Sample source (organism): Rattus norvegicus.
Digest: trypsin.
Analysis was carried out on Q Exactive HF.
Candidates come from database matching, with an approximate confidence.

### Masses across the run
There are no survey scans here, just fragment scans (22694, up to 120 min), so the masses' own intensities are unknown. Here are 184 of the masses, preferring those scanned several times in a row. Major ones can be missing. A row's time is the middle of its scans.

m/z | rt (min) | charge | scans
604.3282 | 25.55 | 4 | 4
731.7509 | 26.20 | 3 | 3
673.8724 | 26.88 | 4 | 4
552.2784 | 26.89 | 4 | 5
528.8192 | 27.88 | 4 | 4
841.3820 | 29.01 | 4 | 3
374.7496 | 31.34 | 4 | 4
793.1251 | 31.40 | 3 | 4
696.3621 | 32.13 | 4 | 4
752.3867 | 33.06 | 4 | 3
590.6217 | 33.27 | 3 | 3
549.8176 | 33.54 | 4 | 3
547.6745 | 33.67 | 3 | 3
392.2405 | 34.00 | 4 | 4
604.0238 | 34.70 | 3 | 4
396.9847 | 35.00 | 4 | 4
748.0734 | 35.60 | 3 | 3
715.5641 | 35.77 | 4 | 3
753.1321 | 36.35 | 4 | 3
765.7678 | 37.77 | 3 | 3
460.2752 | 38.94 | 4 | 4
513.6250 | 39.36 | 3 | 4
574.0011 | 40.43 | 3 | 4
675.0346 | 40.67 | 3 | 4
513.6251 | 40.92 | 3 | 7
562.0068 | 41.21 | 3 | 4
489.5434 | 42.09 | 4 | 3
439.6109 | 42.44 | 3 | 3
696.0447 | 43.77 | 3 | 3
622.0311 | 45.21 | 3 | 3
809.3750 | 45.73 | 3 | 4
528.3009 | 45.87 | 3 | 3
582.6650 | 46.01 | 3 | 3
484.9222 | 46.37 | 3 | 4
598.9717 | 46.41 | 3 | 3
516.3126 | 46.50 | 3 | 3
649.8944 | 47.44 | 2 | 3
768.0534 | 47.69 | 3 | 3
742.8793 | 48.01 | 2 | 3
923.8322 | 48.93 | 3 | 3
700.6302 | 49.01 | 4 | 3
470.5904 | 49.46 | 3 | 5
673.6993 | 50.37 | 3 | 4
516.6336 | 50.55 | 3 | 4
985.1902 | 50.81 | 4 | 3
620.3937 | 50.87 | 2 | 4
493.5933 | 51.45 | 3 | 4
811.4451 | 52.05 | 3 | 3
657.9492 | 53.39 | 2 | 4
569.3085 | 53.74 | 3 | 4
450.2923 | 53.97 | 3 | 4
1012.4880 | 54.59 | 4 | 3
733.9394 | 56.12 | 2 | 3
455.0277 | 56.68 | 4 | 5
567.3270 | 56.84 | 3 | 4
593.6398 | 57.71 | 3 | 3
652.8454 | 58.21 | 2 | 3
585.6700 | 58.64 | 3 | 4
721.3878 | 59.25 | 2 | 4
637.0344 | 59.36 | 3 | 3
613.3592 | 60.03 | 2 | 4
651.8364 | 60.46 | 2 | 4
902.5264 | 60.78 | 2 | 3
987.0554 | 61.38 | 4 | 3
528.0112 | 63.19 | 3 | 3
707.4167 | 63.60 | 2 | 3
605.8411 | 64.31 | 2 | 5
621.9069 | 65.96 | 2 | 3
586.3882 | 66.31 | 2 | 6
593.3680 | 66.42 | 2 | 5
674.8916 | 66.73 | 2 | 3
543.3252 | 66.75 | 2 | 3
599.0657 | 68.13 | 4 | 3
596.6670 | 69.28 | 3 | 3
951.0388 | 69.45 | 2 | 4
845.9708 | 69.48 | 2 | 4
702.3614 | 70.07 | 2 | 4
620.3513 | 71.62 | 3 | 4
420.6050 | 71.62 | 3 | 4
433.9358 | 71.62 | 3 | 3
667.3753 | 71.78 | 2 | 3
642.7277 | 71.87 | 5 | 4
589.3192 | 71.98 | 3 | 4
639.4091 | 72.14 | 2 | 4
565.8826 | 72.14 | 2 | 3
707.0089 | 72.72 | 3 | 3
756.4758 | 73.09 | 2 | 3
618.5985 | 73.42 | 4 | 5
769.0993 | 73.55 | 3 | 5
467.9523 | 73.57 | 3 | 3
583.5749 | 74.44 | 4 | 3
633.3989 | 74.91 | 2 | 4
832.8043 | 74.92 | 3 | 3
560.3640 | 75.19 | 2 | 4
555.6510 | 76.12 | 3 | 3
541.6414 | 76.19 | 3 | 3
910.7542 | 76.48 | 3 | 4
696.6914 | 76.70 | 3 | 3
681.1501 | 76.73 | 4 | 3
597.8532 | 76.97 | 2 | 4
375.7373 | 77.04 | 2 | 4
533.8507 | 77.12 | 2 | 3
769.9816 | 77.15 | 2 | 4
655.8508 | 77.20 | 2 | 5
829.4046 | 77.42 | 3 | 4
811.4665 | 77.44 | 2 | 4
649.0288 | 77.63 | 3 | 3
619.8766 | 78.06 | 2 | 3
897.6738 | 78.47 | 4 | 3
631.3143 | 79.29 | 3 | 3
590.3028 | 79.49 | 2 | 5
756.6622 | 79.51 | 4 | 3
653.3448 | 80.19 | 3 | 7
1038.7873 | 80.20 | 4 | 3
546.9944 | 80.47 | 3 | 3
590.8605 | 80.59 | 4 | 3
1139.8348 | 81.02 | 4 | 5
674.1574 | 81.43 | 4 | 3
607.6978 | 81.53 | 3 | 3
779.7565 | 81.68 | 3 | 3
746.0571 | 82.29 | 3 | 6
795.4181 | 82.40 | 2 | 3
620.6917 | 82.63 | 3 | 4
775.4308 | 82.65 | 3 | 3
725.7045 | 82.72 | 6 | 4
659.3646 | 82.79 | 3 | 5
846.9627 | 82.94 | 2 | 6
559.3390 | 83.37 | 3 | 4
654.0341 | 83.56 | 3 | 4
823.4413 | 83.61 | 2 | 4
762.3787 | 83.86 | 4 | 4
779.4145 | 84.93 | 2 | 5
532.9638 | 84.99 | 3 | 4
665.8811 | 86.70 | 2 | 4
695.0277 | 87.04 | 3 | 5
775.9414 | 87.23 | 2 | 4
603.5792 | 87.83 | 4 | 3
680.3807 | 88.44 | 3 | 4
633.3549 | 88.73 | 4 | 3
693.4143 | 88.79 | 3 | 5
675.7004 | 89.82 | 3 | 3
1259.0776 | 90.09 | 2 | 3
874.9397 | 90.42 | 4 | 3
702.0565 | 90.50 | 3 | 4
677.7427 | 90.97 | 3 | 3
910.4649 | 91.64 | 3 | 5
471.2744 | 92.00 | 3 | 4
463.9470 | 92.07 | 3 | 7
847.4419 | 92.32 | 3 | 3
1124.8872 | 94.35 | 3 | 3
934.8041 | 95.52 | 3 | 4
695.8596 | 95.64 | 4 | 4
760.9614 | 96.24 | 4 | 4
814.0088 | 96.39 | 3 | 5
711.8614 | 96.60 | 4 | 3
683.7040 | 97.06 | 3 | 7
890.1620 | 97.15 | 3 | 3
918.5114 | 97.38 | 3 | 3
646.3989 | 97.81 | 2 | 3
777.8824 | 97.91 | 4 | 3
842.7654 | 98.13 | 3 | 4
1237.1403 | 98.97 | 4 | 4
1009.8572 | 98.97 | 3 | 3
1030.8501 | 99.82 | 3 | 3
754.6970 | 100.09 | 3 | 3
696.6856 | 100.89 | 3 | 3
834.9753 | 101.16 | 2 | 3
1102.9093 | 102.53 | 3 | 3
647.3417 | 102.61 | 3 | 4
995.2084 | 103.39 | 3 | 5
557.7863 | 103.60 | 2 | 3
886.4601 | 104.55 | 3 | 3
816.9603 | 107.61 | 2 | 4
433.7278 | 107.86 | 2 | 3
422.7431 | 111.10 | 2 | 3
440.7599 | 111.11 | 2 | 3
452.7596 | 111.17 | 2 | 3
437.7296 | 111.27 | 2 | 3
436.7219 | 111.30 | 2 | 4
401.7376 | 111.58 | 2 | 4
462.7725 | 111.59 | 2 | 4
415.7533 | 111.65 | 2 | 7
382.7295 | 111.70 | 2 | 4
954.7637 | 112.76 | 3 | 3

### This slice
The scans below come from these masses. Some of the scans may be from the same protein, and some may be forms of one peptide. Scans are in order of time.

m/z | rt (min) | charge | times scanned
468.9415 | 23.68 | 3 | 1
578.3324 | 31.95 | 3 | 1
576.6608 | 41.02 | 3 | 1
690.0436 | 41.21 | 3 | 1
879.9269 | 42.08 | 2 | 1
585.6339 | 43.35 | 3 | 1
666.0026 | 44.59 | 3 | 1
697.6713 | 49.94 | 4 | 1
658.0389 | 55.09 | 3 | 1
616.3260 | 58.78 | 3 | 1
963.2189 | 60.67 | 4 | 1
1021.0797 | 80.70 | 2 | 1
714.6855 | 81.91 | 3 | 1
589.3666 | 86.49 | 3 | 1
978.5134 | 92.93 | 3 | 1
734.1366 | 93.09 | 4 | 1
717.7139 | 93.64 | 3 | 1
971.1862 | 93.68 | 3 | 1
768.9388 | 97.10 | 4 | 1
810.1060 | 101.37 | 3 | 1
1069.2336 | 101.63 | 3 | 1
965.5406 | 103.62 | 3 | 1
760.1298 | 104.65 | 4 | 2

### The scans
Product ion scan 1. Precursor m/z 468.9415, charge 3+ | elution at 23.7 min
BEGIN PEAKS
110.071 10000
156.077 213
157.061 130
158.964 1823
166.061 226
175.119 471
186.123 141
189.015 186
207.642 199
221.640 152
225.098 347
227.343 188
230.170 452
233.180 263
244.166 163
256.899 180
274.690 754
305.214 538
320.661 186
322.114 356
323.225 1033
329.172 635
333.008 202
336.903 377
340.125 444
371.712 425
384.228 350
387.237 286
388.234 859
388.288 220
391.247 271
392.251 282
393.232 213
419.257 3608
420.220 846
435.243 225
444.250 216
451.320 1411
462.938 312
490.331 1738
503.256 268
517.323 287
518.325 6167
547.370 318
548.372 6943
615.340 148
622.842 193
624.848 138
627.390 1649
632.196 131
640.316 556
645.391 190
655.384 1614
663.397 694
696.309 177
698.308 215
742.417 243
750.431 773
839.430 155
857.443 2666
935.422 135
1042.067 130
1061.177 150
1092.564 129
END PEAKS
Match: [TMTpro]-NVHSDPK[TMTpro]
Certainty: 99%
Other possibilities: n/a
Source protein: LMBR1 domain containing 2 (Lmbrd2, D3ZUP8)
Peak annotations: 110.071 = imm. H | 225.098 = internal HS | 274.690 = y2^2+ | 305.214 = tag ion | 322.114 = internal HSD-18 | 340.125 = internal HSD | 371.712 = b4^2+ | 419.257 = b1 | 420.220 = b5-18^2+ | 435.243 = y5-18^2+ | 444.250 = y5^2+ | 451.320 = y1 | 462.938 = parent-18^3+ | 490.331 = a2 | 518.325 = b2 | 548.372 = y2 | 627.390 = a3 | 645.391 = y3-18 | 655.384 = b3 | 663.397 = y3 | 742.417 = b4 | 750.431 = y4 | 839.430 = b5-18 | 857.443 = b5

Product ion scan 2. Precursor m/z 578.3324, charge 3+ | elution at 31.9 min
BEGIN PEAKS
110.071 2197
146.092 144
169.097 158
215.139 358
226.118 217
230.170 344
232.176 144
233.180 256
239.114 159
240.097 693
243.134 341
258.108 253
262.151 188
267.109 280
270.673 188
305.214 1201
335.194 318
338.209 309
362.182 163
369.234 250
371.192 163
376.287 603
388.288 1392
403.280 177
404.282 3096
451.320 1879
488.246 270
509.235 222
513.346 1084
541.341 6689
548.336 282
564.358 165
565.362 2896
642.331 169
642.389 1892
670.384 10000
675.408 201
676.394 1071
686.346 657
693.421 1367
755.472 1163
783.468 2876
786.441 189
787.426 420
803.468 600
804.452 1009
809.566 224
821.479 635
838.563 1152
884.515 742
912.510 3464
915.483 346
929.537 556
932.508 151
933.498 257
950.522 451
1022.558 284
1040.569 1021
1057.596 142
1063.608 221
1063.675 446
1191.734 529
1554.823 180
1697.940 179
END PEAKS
Match: [TMTpro]-VHELEQQNK[TMTpro]
Certainty: 99%
Other possibilities: n/a
Source protein: Neurofilament light polypeptide (Nefl, P19527)
Peak annotations: 110.071 = imm. H | 215.139 = internal EL-28 | 239.114 = internal HE-28 | 240.097 = internal EQ-18 | 243.134 = internal EL | 258.108 = internal EQ | 267.109 = internal HE | 305.214 = tag ion | 371.192 = internal LEQ | 376.287 = a1 | 404.282 = b1 | 451.320 = y1 | 509.235 = internal HELE | 513.346 = a2 | 541.341 = b2 | 548.336 = y2-17 | 565.362 = y2 | 642.389 = a3 | 670.384 = b3 | 675.408 = y3-18 | 676.394 = y3-17 | 693.421 = y3 | 755.472 = a4 | 783.468 = b4 | 803.468 = y4-18 | 804.452 = y4-17 | 821.479 = y4 | 884.515 = a5 | 912.510 = b5 | 932.508 = y5-18 | 933.498 = y5-17 | 950.522 = y5 | 1022.558 = b6-18 | 1040.569 = b6 | 1063.608 = y6

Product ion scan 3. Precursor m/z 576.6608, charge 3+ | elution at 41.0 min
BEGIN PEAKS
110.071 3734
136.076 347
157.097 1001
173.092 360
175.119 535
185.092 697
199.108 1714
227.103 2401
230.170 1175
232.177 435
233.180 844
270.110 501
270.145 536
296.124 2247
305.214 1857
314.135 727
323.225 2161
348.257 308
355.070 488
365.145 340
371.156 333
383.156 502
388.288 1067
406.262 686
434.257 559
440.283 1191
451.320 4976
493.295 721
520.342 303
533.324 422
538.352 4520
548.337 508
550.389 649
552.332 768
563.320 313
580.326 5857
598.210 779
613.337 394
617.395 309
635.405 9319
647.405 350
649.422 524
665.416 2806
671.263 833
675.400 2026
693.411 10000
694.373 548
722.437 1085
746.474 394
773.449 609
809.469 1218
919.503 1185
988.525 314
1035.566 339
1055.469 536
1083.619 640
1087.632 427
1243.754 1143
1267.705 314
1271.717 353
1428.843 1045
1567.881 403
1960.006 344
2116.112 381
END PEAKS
Match: [TMTpro]-TSSLPESSPSK[TMTpro]
Certainty: 99%
Other possibilities: n/a
Source protein: LIM domain and actin-binding protein 1 (Lima1, F1LR10)
Peak annotations: 157.097 = internal SP-28 | 185.092 = internal SP | 199.108 = internal PE-28 | 227.103 = internal PE | 296.124 = internal PES-18 | 305.214 = tag ion | 314.135 = internal PES | 406.262 = b1 | 451.320 = y1 | 493.295 = b2 | 520.342 = y2-18 | 538.352 = y2 | 552.332 = a3 | 580.326 = b3 | 617.395 = y3-18 | 635.405 = y3 | 665.416 = a4 | 675.400 = b4-18 | 693.411 = b4 | 722.437 = y4 | 809.469 = y5 | 919.503 = b6 | 988.525 = b7-18 | 1035.566 = y7

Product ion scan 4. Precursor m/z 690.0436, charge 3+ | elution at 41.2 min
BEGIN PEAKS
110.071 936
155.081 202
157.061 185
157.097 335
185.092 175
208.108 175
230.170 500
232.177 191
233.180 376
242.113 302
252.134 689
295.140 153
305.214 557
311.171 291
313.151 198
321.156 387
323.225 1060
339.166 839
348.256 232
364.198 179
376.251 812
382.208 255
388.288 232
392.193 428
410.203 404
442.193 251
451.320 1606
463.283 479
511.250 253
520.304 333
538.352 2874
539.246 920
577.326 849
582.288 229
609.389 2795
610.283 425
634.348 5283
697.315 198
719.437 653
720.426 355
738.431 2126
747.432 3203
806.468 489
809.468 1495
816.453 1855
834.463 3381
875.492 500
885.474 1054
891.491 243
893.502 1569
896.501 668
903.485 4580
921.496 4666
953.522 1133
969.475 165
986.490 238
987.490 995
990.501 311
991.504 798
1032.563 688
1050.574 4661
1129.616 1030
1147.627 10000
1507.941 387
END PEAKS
Match: [TMTpro]-ASGGGLSSPPGSAEASK[TMTpro]
Certainty: 99%
Other possibilities: n/a
Source protein: Bridging integrator 2 (Bin2, Q68FR2)
Peak annotations: 155.081 = internal PG | 157.097 = internal SP-28 | 185.092 = internal SP | 242.113 = internal PGS | 252.134 = internal PPG | 305.214 = tag ion | 313.151 = internal PGSA | 339.166 = internal SPPG | 348.256 = a1 | 376.251 = b1 | 410.203 = internal PPGSA | 442.193 = internal PGSAE | 451.320 = y1 | 463.283 = b2 | 520.304 = b3 | 538.352 = y2 | 539.246 = internal PPGSAE | 577.326 = b4 | 609.389 = y3 | 634.348 = b5 | 719.437 = a6 | 720.426 = y4-18 | 738.431 = y4 | 747.432 = b6 | 806.468 = a7 | 809.468 = y5 | 816.453 = b7-18 | 834.463 = b7 | 893.502 = a8 | 896.501 = y6 | 903.485 = b8-18 | 921.496 = b8 | 953.522 = y7 | 1032.563 = y8-18 | 1050.574 = y8 | 1129.616 = y9-18 | 1147.627 = y9

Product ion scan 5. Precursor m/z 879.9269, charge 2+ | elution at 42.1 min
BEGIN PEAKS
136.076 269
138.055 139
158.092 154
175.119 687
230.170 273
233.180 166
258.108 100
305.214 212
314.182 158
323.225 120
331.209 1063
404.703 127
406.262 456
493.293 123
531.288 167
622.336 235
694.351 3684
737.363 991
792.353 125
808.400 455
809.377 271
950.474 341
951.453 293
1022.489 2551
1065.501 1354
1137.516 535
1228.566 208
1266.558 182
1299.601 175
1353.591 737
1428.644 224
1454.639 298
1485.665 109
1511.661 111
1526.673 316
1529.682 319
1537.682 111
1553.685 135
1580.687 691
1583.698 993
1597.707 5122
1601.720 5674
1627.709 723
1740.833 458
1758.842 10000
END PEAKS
Match: [TMTpro]-TSEDAAADYAEGVR
Certainty: 99%
Other possibilities: n/a
Source protein: Dihydroorotate dehydrogenase (quinone), mitochondrial (Dhodh, Q63707)
Peak annotations: 136.076 = imm. Y | 158.092 = y1-17 | 175.119 = y1 | 258.108 = internal DAA | 305.214 = tag ion | 314.182 = y3-17 | 331.209 = y3 | 406.262 = b1 | 493.293 = b2 | 531.288 = y5 | 622.336 = b3 | 694.351 = y6 | 737.363 = b4 | 792.353 = y7-17 | 808.400 = b5 | 809.377 = y7 | 950.474 = b7 | 951.453 = y9 | 1022.489 = y10 | 1065.501 = b8 | 1137.516 = y11 | 1228.566 = b9 | 1266.558 = y12 | 1299.601 = b10 | 1353.591 = y13 | 1428.644 = b11 | 1485.665 = b12 | 1758.842 = parent

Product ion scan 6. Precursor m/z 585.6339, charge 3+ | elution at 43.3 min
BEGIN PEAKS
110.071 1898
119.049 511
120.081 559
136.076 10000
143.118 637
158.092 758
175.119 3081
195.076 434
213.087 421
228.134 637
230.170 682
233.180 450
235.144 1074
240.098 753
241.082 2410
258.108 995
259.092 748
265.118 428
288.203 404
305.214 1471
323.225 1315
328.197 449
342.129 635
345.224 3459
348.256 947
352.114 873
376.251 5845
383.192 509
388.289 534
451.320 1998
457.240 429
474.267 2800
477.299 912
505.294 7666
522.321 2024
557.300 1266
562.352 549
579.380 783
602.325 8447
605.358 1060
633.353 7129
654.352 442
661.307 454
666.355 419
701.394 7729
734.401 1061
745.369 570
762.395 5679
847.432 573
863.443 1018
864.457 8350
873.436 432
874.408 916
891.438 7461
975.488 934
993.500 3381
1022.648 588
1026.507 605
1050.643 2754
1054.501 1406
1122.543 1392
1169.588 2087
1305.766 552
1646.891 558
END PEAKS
Match: [TMTpro]-AEQEEYVQEGIR
Certainty: 99%
Other possibilities: n/a
Source protein: Unconventional myosin-Ie (Myo1e, Q63356)
Peak annotations: 136.076 = imm. Y | 158.092 = y1-17 | 175.119 = y1 | 228.134 = internal VQ | 240.098 = internal EQ-18 | 241.082 = internal EE-18 | 258.108 = internal EQ | 259.092 = internal EE | 288.203 = y2 | 305.214 = tag ion | 328.197 = y3-17 | 345.224 = y3 | 348.256 = a1 | 376.251 = b1 | 457.240 = y4-17 | 474.267 = y4 | 477.299 = a2 | 505.294 = b2 | 602.325 = y5 | 605.358 = a3 | 633.353 = b3 | 701.394 = y6 | 734.401 = a4 | 745.369 = b4-17 | 762.395 = b4 | 847.432 = y7-17 | 863.443 = a5 | 864.457 = y7 | 874.408 = b5-17 | 891.438 = b5 | 975.488 = y8-18 | 993.500 = y8 | 1026.507 = a6 | 1054.501 = b6 | 1122.543 = y9

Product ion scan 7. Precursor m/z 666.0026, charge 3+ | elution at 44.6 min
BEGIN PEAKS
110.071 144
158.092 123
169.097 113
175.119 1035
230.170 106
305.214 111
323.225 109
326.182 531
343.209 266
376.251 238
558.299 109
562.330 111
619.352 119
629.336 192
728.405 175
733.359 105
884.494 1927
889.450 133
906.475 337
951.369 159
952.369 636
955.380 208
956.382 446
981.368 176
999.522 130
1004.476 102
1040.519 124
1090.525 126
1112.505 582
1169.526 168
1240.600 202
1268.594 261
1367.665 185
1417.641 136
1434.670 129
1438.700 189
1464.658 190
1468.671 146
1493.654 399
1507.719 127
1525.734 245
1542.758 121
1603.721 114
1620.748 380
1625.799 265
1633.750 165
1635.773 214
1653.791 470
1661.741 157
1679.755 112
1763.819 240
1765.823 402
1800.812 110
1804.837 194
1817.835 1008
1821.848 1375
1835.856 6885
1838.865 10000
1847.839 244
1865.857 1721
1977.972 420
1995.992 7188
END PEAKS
Match: [TMTpro]-AWGNNQDGVVASQPAR and a sodium ion in place of a proton (+21.982 Da), position not fixed by the fragments
Certainty: 90%
Other possibilities: n/a
Source protein: Synaptosomal-associated protein 25 (Snap25, P60881)
Peak annotations: 158.092 = y1-17 | 175.119 = y1 | 305.214 = tag ion | 326.182 = y3-17 | 343.209 = y3 | 376.251 = b1 | 558.299 = y5 | 562.330 = b2 | 619.352 = b3 | 629.336 = y6 | 728.405 = y7 | 884.494 = y9 | 1004.476 = y10-17 | 1112.505 = b7 | 1169.526 = b8 | 1240.600 = a9 | 1268.594 = b9 | 1367.665 = b10 | 1417.641 = y14-17 | 1434.670 = y14 | 1438.700 = b11 | 1507.719 = b12-18 | 1525.734 = b12 | 1603.721 = y15-17 | 1620.748 = y15 | 1625.799 = a13 | 1635.773 = b13-18 | 1653.791 = b13 | 1995.992 = parent

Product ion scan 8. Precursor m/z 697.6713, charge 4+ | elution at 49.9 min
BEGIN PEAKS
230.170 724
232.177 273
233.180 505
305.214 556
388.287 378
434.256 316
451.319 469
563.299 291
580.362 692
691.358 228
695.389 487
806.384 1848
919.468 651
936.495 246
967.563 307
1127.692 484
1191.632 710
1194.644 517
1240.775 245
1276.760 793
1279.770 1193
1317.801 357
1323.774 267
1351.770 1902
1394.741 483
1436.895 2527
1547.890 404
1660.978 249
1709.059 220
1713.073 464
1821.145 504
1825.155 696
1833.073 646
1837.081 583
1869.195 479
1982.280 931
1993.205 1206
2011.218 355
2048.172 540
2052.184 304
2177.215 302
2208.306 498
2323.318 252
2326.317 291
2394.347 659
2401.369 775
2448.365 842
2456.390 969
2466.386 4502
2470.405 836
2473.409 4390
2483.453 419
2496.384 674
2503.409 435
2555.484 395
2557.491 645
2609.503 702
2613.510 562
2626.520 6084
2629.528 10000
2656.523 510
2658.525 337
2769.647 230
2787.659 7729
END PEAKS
Match: [TMTpro]-EEQDIK[TMTpro]PVIK[TMTpro]DEK[TMTpro]
Certainty: 99%
Other possibilities: n/a
Source protein: Scaffold attachment factor B2 (Safb2, A0A8I6AJV7)
Peak annotations: 305.214 = tag ion | 434.256 = b1 | 451.319 = y1 | 563.299 = b2 | 580.362 = y2 | 691.358 = b3 | 695.389 = y3 | 806.384 = b4 | 919.468 = b5 | 1127.692 = y4 | 1240.775 = y5 | 1323.774 = a6 | 1351.770 = b6 | 1436.895 = y7 | 1547.890 = b8 | 1660.978 = b9 | 1869.195 = y8 | 1982.280 = y9 | 2208.306 = b11 | 2787.659 = parent

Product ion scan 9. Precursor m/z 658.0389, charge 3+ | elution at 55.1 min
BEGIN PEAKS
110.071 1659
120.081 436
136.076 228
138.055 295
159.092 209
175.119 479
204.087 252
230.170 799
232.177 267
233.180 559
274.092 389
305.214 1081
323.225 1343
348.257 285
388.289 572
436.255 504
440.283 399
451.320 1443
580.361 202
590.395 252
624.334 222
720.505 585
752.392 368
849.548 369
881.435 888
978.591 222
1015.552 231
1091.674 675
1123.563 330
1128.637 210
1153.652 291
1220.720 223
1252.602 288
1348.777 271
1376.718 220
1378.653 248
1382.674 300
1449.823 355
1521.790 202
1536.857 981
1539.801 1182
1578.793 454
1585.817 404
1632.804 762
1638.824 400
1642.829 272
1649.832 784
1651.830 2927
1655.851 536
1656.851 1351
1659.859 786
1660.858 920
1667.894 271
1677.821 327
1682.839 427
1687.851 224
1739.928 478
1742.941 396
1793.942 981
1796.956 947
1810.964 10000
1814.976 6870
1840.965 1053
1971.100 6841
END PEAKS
Match: [TMTpro]-MSTQELEELRK[TMTpro]
Certainty: 90%
Other possibilities: n/a
Source protein: Gamma-tubulin complex component (Tubgcp2, A6HXD6)
Peak annotations: 305.214 = tag ion | 436.255 = b1 | 451.320 = y1 | 590.395 = y2-17 | 624.334 = b3 | 720.505 = y3 | 752.392 = b4 | 849.548 = y4 | 881.435 = b5 | 978.591 = y5 | 1091.674 = y6 | 1123.563 = b7 | 1220.720 = y7 | 1252.602 = b8 | 1348.777 = y8 | 1449.823 = y9 | 1521.790 = b10 | 1536.857 = y10

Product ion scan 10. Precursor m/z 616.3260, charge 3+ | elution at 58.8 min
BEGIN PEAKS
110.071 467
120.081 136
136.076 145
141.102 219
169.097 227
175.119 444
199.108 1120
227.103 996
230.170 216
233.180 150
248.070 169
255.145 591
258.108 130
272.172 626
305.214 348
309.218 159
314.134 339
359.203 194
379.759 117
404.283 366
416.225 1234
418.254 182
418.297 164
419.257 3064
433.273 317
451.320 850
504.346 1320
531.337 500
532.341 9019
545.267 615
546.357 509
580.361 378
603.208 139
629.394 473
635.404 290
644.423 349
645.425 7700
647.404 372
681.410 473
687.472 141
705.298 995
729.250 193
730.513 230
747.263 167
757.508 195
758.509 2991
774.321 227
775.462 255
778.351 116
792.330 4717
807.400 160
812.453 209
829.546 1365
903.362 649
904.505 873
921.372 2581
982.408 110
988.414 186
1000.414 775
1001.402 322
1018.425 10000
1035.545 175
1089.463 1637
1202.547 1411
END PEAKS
Match: [TMTpro]-NIILAPESC[Carbamidomethyl]EGSPR
Certainty: 99%
Other possibilities: n/a
Source protein: Lethal(2) giant larvae protein homolog 1 (Llgl1, G3V6I1)
Peak annotations: 141.102 = internal AP-28 | 169.097 = internal AP | 175.119 = y1 | 199.108 = internal PE-28 | 227.103 = internal PE | 248.070 = internal SC[Carbamidomethyl] | 255.145 = y2-17 | 272.172 = y2 | 305.214 = tag ion | 314.134 = internal PES | 359.203 = y3 | 416.225 = y4 | 419.257 = b1 | 504.346 = a2 | 532.341 = b2 | 545.267 = y5 | 603.208 = internal PESC[Carbamidomethyl]E | 645.425 = b3 | 705.298 = y6 | 730.513 = a4 | 758.509 = b4 | 774.321 = y7-18 | 792.330 = y7 | 829.546 = b5 | 903.362 = y8-18 | 921.372 = y8 | 1000.414 = y9-18 | 1001.402 = y9-17 | 1018.425 = y9 | 1089.463 = y10 | 1202.547 = y11

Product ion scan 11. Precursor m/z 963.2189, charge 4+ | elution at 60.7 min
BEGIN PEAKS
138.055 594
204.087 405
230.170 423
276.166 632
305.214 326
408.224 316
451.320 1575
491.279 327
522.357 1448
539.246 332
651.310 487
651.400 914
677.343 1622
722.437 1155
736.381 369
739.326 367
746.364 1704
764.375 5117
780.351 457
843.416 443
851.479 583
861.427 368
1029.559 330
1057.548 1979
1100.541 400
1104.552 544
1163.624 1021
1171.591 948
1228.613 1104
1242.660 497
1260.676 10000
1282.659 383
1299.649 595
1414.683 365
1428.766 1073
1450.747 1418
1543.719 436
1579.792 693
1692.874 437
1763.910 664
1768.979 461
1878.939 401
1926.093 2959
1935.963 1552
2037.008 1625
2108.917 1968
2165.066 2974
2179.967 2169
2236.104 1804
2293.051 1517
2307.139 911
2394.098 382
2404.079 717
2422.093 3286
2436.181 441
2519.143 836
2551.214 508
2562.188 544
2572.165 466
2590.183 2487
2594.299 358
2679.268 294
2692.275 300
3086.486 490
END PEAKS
Match: [TMTpro]-GEGESPPVNGADEAAGATGDAIEPAPPSQEAEAK[TMTpro] plus a sodium ion in place of a proton (+21.982 Da), site not determined
Certainty: 90%
Other possibilities: n/a
Source protein: MARCKS-related protein (Marcksl1, Q9EPH2)
Peak annotations: 305.214 = tag ion | 408.224 = internal PPVN | 451.320 = y1 | 491.279 = b2 | 522.357 = y2 | 539.246 = internal PPSQE | 651.400 = y3 | 677.343 = b4 | 722.437 = y4 | 736.381 = a5 | 746.364 = b5-18 | 764.375 = b5 | 843.416 = b6-18 | 851.479 = y5 | 861.427 = b6 | 1029.559 = a8 | 1057.548 = b8 | 1163.624 = y8 | 1171.591 = b9 | 1228.613 = b10 | 1242.660 = y9-18 | 1260.676 = y9 | 1299.649 = b11 | 1414.683 = b12 | 1428.766 = y11 | 1543.719 = b13 | 1579.792 = y12 | 1692.874 = y13 | 1763.910 = y14 | 1878.939 = y15 | 1935.963 = y16 | 2037.008 = y17 | 2165.066 = y19 | 2236.104 = y20 | 2307.139 = y21 | 2394.098 = a23 | 2404.079 = b23-18 | 2422.093 = b23 | 2436.181 = y22 | 2519.143 = b24 | 2551.214 = y23 | 2562.188 = a25 | 2572.165 = b25-18 | 2590.183 = b25 | 2679.268 = y25 | 3086.486 = y29

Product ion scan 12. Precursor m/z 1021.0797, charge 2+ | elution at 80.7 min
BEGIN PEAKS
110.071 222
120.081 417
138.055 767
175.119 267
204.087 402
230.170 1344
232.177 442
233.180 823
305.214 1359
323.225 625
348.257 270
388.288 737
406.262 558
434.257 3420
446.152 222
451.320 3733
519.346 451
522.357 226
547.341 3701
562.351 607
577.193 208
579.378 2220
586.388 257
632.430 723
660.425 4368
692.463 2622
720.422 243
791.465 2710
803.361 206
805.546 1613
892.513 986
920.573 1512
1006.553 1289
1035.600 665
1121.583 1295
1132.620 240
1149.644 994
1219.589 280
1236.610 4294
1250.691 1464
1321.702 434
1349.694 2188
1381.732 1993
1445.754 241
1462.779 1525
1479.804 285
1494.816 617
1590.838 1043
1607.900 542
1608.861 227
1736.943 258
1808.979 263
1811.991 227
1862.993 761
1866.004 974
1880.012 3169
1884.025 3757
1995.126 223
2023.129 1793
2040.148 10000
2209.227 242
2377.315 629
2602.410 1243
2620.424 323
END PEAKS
Match: [TMTpro]-ELIMTNDDILQK[TMTpro]
Certainty: 99%
Other possibilities: n/a
Source protein: Armadillo repeat-containing protein 8 (Armc8, F1M943)
Peak annotations: 305.214 = tag ion | 406.262 = a1 | 434.257 = b1 | 446.152 = internal TNDD | 451.320 = y1 | 519.346 = a2 | 547.341 = b2 | 562.351 = y2-17 | 579.378 = y2 | 632.430 = a3 | 660.425 = b3 | 692.463 = y3 | 791.465 = b4 | 805.546 = y4 | 892.513 = b5 | 920.573 = y5 | 1006.553 = b6 | 1035.600 = y6 | 1121.583 = b7 | 1132.620 = y7-17 | 1149.644 = y7 | 1219.589 = b8-17 | 1236.610 = b8 | 1250.691 = y8 | 1321.702 = a9 | 1349.694 = b9 | 1381.732 = y9 | 1445.754 = b10-17 | 1462.779 = b10 | 1494.816 = y10 | 1590.838 = b11 | 1607.900 = y11

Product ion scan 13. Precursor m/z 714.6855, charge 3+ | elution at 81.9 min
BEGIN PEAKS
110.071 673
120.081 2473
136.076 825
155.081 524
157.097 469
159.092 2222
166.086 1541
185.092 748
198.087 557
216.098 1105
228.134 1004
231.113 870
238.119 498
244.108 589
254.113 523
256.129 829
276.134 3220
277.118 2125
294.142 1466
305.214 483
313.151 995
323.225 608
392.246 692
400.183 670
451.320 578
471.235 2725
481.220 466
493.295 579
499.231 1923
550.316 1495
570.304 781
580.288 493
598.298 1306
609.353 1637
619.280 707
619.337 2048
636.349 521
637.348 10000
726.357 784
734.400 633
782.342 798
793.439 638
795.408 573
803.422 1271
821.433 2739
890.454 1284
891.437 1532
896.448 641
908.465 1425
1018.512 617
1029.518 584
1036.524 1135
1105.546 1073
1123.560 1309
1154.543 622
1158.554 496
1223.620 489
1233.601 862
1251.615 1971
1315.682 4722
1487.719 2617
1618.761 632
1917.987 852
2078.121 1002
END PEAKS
Match: [TMTpro]-STGSPSSQSQPGTGWVQF
Certainty: 99%
Other possibilities: n/a
Source protein: Adaptin ear-binding coat-associated protein 2 (Necap2, Q6P756)
Peak annotations: 120.081 = imm. F | 155.081 = internal PG | 157.097 = internal SP-28 | 159.092 = imm. W | 166.086 = y1 | 185.092 = internal SP | 198.087 = internal SQ-18 | 216.098 = internal SQ | 228.134 = internal VQ | 238.119 = internal PGT-18 | 244.108 = internal GW | 256.129 = internal PGT | 276.134 = y2-18 | 277.118 = y2-17 | 294.142 = y2 | 305.214 = tag ion | 313.151 = internal SQP | 392.246 = b1 | 400.183 = internal PSSQ | 471.235 = internal GWVQ | 493.295 = b2 | 499.231 = internal PGTGW | 550.316 = b3 | 598.298 = internal PGTGWV | 609.353 = a4 | 619.337 = b4-18 | 637.348 = b4 | 734.400 = b5 | 793.439 = a6 | 803.422 = b6-18 | 821.433 = b6 | 890.454 = b7-18 | 891.437 = y8 | 908.465 = b7 | 1018.512 = b8-18 | 1036.524 = b8 | 1105.546 = b9-18 | 1123.560 = b9 | 1223.620 = a10 | 1233.601 = b10-18 | 1251.615 = b10

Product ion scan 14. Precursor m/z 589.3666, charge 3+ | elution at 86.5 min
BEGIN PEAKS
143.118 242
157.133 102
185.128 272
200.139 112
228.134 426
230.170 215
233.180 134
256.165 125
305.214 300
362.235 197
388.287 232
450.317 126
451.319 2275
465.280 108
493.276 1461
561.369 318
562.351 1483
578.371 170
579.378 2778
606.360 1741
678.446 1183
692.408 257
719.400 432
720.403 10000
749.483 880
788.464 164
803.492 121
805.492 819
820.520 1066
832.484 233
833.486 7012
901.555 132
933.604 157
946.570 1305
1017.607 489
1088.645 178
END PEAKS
Match: [TMTpro]-GMINIIAAVQK[TMTpro]
Certainty: 99%
Other possibilities: n/a
Source protein: Receptor-type tyrosine-protein phosphatase alpha (Ptpra, Q03348)
Peak annotations: 157.133 = internal IA-28 | 185.128 = internal IA | 200.139 = internal IN-28 | 228.134 = internal IN | 256.165 = internal IAA | 305.214 = tag ion | 362.235 = b1 | 451.319 = y1 | 465.280 = a2 | 493.276 = b2 | 561.369 = y2-18 | 562.351 = y2-17 | 579.378 = y2 | 606.360 = b3 | 678.446 = y3 | 692.408 = a4 | 720.403 = b4 | 749.483 = y4 | 803.492 = y5-17 | 805.492 = a5 | 820.520 = y5 | 833.486 = b5 | 933.604 = y6 | 946.570 = b6 | 1017.607 = b7 | 1088.645 = b8

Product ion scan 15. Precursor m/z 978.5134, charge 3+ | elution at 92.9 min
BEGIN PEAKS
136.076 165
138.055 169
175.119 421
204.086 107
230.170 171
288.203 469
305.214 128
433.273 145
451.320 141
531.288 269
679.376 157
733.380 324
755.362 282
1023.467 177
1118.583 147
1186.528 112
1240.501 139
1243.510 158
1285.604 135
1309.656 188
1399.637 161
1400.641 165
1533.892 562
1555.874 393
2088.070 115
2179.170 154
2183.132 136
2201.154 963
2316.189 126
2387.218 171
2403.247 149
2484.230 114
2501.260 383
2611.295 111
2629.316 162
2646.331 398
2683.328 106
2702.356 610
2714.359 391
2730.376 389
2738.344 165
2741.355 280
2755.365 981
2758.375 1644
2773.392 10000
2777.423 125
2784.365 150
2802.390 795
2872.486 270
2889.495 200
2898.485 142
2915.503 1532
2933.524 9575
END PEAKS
Match: [TMTpro]-QNADISAMQDTINK[TMTpro]LENELR plus a sodium ion in place of a proton (+21.982 Da), site not determined
Certainty: 40%
Other possibilities: n/a
Source protein: Neurofilament light polypeptide (Nefl, P19527), if the peptide is right
Peak annotations: 175.119 = y1 | 288.203 = y2 | 305.214 = tag ion | 433.273 = b1 | 531.288 = y4 | 733.380 = b4 | 1400.641 = b10 | 1533.892 = y10 | 2088.070 = y15 | 2183.132 = y16-18 | 2201.154 = y16 | 2316.189 = y17 | 2387.218 = y18 | 2403.247 = b16 | 2484.230 = y19-17 | 2501.260 = y19 | 2629.316 = b18-17 | 2646.331 = b18 | 2933.524 = parent

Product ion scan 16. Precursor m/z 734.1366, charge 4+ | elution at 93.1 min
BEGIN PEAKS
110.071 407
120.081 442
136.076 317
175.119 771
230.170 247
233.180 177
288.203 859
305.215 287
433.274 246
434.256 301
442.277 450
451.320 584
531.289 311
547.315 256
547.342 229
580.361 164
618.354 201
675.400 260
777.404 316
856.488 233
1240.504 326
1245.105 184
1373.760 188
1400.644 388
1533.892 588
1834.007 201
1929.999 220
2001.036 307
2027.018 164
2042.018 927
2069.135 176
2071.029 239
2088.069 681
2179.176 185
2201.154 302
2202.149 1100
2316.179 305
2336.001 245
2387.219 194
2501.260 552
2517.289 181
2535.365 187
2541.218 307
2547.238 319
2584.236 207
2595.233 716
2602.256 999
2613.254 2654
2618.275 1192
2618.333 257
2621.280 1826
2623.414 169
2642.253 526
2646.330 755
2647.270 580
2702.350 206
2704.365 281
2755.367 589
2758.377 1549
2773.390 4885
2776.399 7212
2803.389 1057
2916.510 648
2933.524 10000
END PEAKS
Match: [TMTpro]-QNADISAMQDTINK[TMTpro]LENELR and a sodium ion in place of a proton (+21.982 Da), position not fixed by the fragments
Certainty: 40%
Other possibilities: n/a
Source protein: Neurofilament light polypeptide (Nefl, P19527), if the peptide is right
Peak annotations: 175.119 = y1 | 288.203 = y2 | 305.215 = tag ion | 433.274 = b1 | 531.289 = y4 | 547.315 = b2 | 618.354 = b3 | 1400.644 = b10 | 1533.892 = y10 | 1929.999 = y13 | 2001.036 = y14 | 2071.029 = y15-17 | 2088.069 = y15 | 2201.154 = y16 | 2316.179 = y17 | 2387.219 = y18 | 2501.260 = y19 | 2517.289 = b17 | 2618.333 = a18 | 2646.330 = b18 | 2933.524 = parent

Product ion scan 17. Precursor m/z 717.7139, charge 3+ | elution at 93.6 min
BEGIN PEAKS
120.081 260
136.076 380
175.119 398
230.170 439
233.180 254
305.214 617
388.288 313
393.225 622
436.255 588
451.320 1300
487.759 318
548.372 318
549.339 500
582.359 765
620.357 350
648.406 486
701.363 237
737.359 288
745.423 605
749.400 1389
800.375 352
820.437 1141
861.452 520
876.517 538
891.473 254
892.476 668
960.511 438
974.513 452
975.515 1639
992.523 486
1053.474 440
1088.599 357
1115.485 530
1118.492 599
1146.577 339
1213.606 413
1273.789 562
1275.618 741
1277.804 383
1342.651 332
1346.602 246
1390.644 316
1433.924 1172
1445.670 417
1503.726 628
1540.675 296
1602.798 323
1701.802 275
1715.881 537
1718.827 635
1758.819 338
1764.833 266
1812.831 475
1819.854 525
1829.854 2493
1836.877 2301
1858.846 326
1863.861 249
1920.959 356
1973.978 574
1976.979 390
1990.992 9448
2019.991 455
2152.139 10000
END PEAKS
Match: no reliable match
Seems to contain ions of: [TMTpro]-TVDEAATLALDYMK[TMTpro], charge 3, m/z 717.06; its peaks: 451.320 = y1 | 582.359 = y2 | 620.357 = b3 | 745.423 = y3 | 749.400 = b4 | 820.437 = b5 | 891.473 = b6 | 992.523 = b7

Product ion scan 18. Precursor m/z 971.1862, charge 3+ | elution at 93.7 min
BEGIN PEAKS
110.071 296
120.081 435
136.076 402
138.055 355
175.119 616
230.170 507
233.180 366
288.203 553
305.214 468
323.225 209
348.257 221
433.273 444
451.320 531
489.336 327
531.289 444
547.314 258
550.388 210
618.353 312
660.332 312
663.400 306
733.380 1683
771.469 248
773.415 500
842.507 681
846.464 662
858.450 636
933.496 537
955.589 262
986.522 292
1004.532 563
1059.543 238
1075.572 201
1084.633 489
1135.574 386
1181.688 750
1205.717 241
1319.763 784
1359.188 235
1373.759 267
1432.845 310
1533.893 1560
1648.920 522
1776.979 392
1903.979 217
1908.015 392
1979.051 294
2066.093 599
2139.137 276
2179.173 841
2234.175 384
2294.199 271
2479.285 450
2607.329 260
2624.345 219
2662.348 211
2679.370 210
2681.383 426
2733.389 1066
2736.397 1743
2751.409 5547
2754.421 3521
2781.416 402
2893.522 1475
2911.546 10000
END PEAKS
Match: [TMTpro]-QNADISAMQDTINK[TMTpro]LENELR
Certainty: 99%
Other possibilities: n/a
Source protein: Neurofilament light polypeptide (Nefl, P19527)
Peak annotations: 175.119 = y1 | 288.203 = y2 | 305.214 = tag ion | 433.273 = b1 | 531.289 = y4 | 547.314 = b2 | 618.353 = b3 | 660.332 = y5 | 733.380 = b4 | 773.415 = y6 | 846.464 = b5 | 933.496 = b6 | 986.522 = b7-18 | 1004.532 = b7 | 1135.574 = b8 | 1205.717 = y7 | 1319.763 = y8 | 1432.845 = y9 | 1533.893 = y10 | 1648.920 = y11 | 1776.979 = y12 | 1908.015 = y13 | 1979.051 = y14 | 2066.093 = y15 | 2139.137 = b14 | 2179.173 = y16 | 2294.199 = y17 | 2479.285 = y19 | 2607.329 = b18-17 | 2624.345 = b18 | 2911.546 = parent

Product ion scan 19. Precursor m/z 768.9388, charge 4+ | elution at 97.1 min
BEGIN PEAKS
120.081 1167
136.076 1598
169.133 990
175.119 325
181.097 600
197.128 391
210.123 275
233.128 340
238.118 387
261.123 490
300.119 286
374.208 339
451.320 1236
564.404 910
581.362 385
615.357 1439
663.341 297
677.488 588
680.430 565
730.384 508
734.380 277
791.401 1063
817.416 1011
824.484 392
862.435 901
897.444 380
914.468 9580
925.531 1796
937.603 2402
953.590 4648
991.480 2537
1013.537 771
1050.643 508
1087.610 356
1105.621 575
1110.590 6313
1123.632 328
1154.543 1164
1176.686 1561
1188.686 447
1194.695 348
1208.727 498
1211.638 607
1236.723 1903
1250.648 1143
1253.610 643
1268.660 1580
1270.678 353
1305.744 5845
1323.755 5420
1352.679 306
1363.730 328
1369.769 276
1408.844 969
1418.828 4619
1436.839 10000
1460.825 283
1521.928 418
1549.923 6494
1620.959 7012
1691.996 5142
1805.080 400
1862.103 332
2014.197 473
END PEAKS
Match: [TMTpro]-K[TMTpro]TDPWSLLAALGTPVPSDLQAQR
Certainty: 99%
Other possibilities: n/a
Source protein: SKI2 subunit of superkiller complex (Skic2, A0ABK0KVJ4)
Peak annotations: 169.133 = internal PV-28 | 175.119 = y1 | 197.128 = internal PV | 300.119 = internal PSD | 615.357 = y5 | 730.384 = y6 | 817.416 = y7 | 897.444 = y8-17 | 914.468 = y8 | 953.590 = b3 | 1013.537 = y9 | 1050.643 = b4 | 1110.590 = y10 | 1208.727 = a5 | 1211.638 = y11 | 1236.723 = b5 | 1250.648 = y12-18 | 1268.660 = y12 | 1305.744 = b6-18 | 1323.755 = b6 | 1363.730 = y13-18 | 1408.844 = a7 | 1418.828 = b7-18 | 1436.839 = b7 | 1521.928 = a8 | 1549.923 = b8 | 1620.959 = b9 | 1691.996 = b10 | 1805.080 = b11 | 1862.103 = b12

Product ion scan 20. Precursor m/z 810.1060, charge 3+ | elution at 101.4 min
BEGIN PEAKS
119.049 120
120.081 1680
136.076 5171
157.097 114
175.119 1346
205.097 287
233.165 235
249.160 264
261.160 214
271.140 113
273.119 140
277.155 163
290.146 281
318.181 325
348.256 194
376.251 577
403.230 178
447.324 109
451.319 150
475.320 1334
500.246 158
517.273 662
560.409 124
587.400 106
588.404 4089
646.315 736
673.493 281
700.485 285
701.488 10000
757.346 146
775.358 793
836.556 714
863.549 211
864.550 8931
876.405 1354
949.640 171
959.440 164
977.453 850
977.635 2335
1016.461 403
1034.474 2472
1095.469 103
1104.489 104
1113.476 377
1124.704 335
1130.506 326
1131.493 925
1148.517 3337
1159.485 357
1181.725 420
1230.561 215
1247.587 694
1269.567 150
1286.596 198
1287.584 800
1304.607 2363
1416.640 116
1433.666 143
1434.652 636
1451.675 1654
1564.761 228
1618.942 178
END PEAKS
Match: [TMTpro]-AVLLYIFGVNGTTEENLDR
Certainty: 99%
Other possibilities: n/a
Source protein: Syntaxin binding protein 3 (Stxbp3, Q99PV2)
Peak annotations: 120.081 = imm. F | 136.076 = imm. Y | 157.097 = internal GV | 175.119 = y1 | 205.097 = internal FG | 233.165 = internal IF-28 | 249.160 = internal LY-28 | 261.160 = internal IF | 271.140 = internal GVN | 273.119 = y2-17 | 277.155 = internal LY | 290.146 = y2 | 318.181 = internal IFG | 348.256 = a1 | 376.251 = b1 | 403.230 = y3 | 447.324 = a2 | 475.320 = b2 | 500.246 = y4-17 | 517.273 = y4 | 560.409 = a3 | 588.404 = b3 | 646.315 = y5 | 673.493 = a4 | 701.488 = b4 | 757.346 = y6-18 | 775.358 = y6 | 836.556 = a5 | 864.550 = b5 | 876.405 = y7 | 949.640 = a6 | 959.440 = y8-18 | 977.453 = y8 | 977.635 = b6 | 1016.461 = y9-18 | 1034.474 = y9 | 1124.704 = b7 | 1130.506 = y10-18 | 1131.493 = y10-17 | 1148.517 = y10 | 1181.725 = b8 | 1230.561 = y11-17 | 1247.587 = y11 | 1286.596 = y12-18 | 1287.584 = y12-17 | 1304.607 = y12 | 1433.666 = y13-18 | 1434.652 = y13-17 | 1451.675 = y13 | 1564.761 = y14

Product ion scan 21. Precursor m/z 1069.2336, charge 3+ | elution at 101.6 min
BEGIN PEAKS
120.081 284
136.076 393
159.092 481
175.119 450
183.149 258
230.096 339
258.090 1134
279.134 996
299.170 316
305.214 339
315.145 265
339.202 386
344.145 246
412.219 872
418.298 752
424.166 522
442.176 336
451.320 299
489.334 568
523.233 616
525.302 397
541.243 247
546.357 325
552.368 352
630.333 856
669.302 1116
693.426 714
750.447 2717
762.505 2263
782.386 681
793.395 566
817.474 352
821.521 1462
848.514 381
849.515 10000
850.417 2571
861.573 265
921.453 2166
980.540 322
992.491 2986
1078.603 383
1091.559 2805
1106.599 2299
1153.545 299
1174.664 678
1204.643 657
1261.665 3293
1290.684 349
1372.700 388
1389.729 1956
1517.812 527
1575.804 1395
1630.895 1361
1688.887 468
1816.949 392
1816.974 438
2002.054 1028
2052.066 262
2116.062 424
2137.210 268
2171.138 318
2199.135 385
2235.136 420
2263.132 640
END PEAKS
Match: [TMTpro]-IAGFGVPC[Carbamidomethyl]PSVQLWQGIVAAGYGNGQVR
Certainty: 99%
Other possibilities: n/a
Source protein: WD repeat domain 54 (Wdr54, D3ZX63)
Peak annotations: 120.081 = imm. F | 136.076 = imm. Y | 159.092 = imm. W | 175.119 = y1 | 230.096 = internal PC[Carbamidomethyl]-28 | 258.090 = internal PC[Carbamidomethyl] | 299.170 = internal QGI | 305.214 = tag ion | 315.145 = internal WQ | 412.219 = internal PSVQ | 418.298 = b1 | 442.176 = internal PC[Carbamidomethyl]PS | 489.334 = b2 | 525.302 = internal PSVQL | 541.243 = internal PC[Carbamidomethyl]PSV | 546.357 = b3 | 630.333 = y6 | 669.302 = internal PC[Carbamidomethyl]PSVQ | 693.426 = b4 | 750.447 = b5 | 793.395 = y7 | 821.521 = a6 | 849.515 = b6 | 850.417 = y8 | 921.453 = y9 | 992.491 = y10 | 1078.603 = a8 | 1091.559 = y11 | 1106.599 = b8 | 1204.643 = y12 | 1261.665 = y13 | 1290.684 = b10 | 1372.700 = y14-17 | 1517.812 = b12 | 1575.804 = y15 | 1630.895 = b13 | 1688.887 = y16 | 1816.949 = y17 | 1816.974 = b14 | 2002.054 = b16

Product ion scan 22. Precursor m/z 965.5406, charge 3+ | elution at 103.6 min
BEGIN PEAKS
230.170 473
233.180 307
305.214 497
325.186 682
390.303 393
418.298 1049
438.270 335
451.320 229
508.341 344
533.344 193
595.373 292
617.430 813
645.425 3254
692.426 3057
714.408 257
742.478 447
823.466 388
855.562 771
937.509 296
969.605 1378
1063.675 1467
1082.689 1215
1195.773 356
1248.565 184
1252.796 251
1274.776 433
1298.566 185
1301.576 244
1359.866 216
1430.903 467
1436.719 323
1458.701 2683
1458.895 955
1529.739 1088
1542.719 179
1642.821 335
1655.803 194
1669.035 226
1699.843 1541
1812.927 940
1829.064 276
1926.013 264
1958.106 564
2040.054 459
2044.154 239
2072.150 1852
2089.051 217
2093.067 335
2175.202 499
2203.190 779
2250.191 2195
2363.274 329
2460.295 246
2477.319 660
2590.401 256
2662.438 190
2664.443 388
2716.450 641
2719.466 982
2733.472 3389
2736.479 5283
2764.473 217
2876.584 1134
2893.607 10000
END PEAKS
Match: none found

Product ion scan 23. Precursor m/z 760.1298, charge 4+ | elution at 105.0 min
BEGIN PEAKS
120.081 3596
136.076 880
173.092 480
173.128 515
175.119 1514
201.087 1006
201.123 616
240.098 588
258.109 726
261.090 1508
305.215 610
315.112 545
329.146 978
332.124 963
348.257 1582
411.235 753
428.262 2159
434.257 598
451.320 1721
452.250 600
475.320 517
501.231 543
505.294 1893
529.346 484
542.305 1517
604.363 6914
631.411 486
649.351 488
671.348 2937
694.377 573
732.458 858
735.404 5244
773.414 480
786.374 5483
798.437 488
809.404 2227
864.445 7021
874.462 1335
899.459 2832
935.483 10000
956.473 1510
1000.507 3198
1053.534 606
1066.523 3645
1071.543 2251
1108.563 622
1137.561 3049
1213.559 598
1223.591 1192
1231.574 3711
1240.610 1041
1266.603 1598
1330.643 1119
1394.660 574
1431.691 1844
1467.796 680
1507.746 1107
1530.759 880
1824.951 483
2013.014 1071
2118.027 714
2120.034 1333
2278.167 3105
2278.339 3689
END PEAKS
Match: [TMTpro]-EAVMEAMAEQIVTVC[Carbamidomethyl]ATLDENPGVR
Certainty: 99%
Other possibilities: n/a
Source protein: Syntaxin binding protein 3 (Stxbp3, Q99PV2)
Peak annotations: 173.092 = internal AT | 173.128 = internal VT-28 | 175.119 = y1 | 201.087 = internal EA | 201.123 = internal VT | 240.098 = internal EQ-18 | 258.109 = internal EQ | 261.090 = internal ME | 305.215 = tag ion | 329.146 = internal AEQ | 411.235 = y4-17 | 428.262 = y4 | 434.257 = b1 | 505.294 = b2 | 542.305 = y5 | 604.363 = b3 | 671.348 = y6 | 735.404 = b4 | 786.374 = y7 | 864.445 = b5 | 899.459 = y8 | 935.483 = b6 | 1000.507 = y9 | 1053.534 = y10-18 | 1066.523 = b7 | 1071.543 = y10 | 1137.561 = b8 | 1213.559 = y11-18 | 1231.574 = y11 | 1266.603 = b9 | 1330.643 = y12 | 1394.660 = b10 | 1431.691 = y13 | 1507.746 = b11 | 1530.759 = y14

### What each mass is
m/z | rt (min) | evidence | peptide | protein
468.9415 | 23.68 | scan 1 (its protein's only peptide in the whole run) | [TMTpro]-NVHSDPK[TMTpro] | Lmbrd2 (rests on one peptide)
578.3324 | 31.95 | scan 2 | [TMTpro]-VHELEQQNK[TMTpro] | Nefl
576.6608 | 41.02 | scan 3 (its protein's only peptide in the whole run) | [TMTpro]-TSSLPESSPSK[TMTpro] | Lima1 (rests on one peptide)
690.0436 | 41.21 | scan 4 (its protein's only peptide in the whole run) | [TMTpro]-ASGGGLSSPPGSAEASK[TMTpro] | Bin2 (rests on one peptide)
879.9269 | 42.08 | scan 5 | [TMTpro]-TSEDAAADYAEGVR | Dhodh
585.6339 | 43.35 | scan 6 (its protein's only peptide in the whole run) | [TMTpro]-AEQEEYVQEGIR | Myo1e (rests on one peptide)
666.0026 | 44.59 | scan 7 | [TMTpro]-AWGNNQDGVVASQPAR with a sodium ion in place of a proton (+21.982 Da); the site is not settled | Snap25
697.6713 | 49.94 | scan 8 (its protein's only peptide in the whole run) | [TMTpro]-EEQDIK[TMTpro]PVIK[TMTpro]DEK[TMTpro] | Safb2 (rests on one peptide)
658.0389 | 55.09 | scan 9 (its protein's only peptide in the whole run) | [TMTpro]-MSTQELEELRK[TMTpro] | Tubgcp2 (rests on one peptide)
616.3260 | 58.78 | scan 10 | [TMTpro]-NIILAPESC[Carbamidomethyl]EGSPR | Llgl1
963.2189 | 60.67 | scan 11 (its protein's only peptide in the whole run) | [TMTpro]-GEGESPPVNGADEAAGATGDAIEPAPPSQEAEAK[TMTpro] with a sodium ion in place of a proton (+21.982 Da); the site is not settled | Marcksl1 (rests on one peptide)
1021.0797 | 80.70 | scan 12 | [TMTpro]-ELIMTNDDILQK[TMTpro] | Armc8
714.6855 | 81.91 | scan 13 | [TMTpro]-STGSPSSQSQPGTGWVQF | Necap2
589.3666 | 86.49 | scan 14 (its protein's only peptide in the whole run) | [TMTpro]-GMINIIAAVQK[TMTpro] | Ptpra (rests on one peptide)
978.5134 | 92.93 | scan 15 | [TMTpro]-QNADISAMQDTINK[TMTpro]LENELR, carrying a sodium ion in place of a proton (+21.982 Da) at an undetermined site (only a guess) | Nefl, if the peptide is right
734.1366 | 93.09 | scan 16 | [TMTpro]-QNADISAMQDTINK[TMTpro]LENELR + a sodium ion in place of a proton (+21.982 Da) (site open) (only a guess) | Nefl, if the peptide is right
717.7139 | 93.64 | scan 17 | not assigned | -
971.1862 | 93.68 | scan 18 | [TMTpro]-QNADISAMQDTINK[TMTpro]LENELR | Nefl
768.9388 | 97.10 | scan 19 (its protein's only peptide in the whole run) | [TMTpro]-K[TMTpro]TDPWSLLAALGTPVPSDLQAQR | Skic2 (rests on one peptide)
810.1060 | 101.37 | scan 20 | [TMTpro]-AVLLYIFGVNGTTEENLDR | Stxbp3
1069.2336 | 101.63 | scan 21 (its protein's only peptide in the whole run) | [TMTpro]-IAGFGVPC[Carbamidomethyl]PSVQLWQGIVAAGYGNGQVR | Wdr54 (rests on one peptide)
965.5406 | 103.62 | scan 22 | not assigned | -
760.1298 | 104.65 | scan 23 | [TMTpro]-EAVMEAMAEQIVTVC[Carbamidomethyl]ATLDENPGVR | Stxbp3

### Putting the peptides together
- Scans 2 and 18: 2 peptides of Neurofilament light polypeptide (Nefl, P19527). These scans cover residues 108-116 and 341-360 of its 542 residues. Scans 15 and 16 may belong here too.
- Scans 20 and 23: 2 peptides of Syntaxin binding protein 3 (Stxbp3, Q99PV2). These scans cover residues 171-195 and 407-425 of its 593 residues.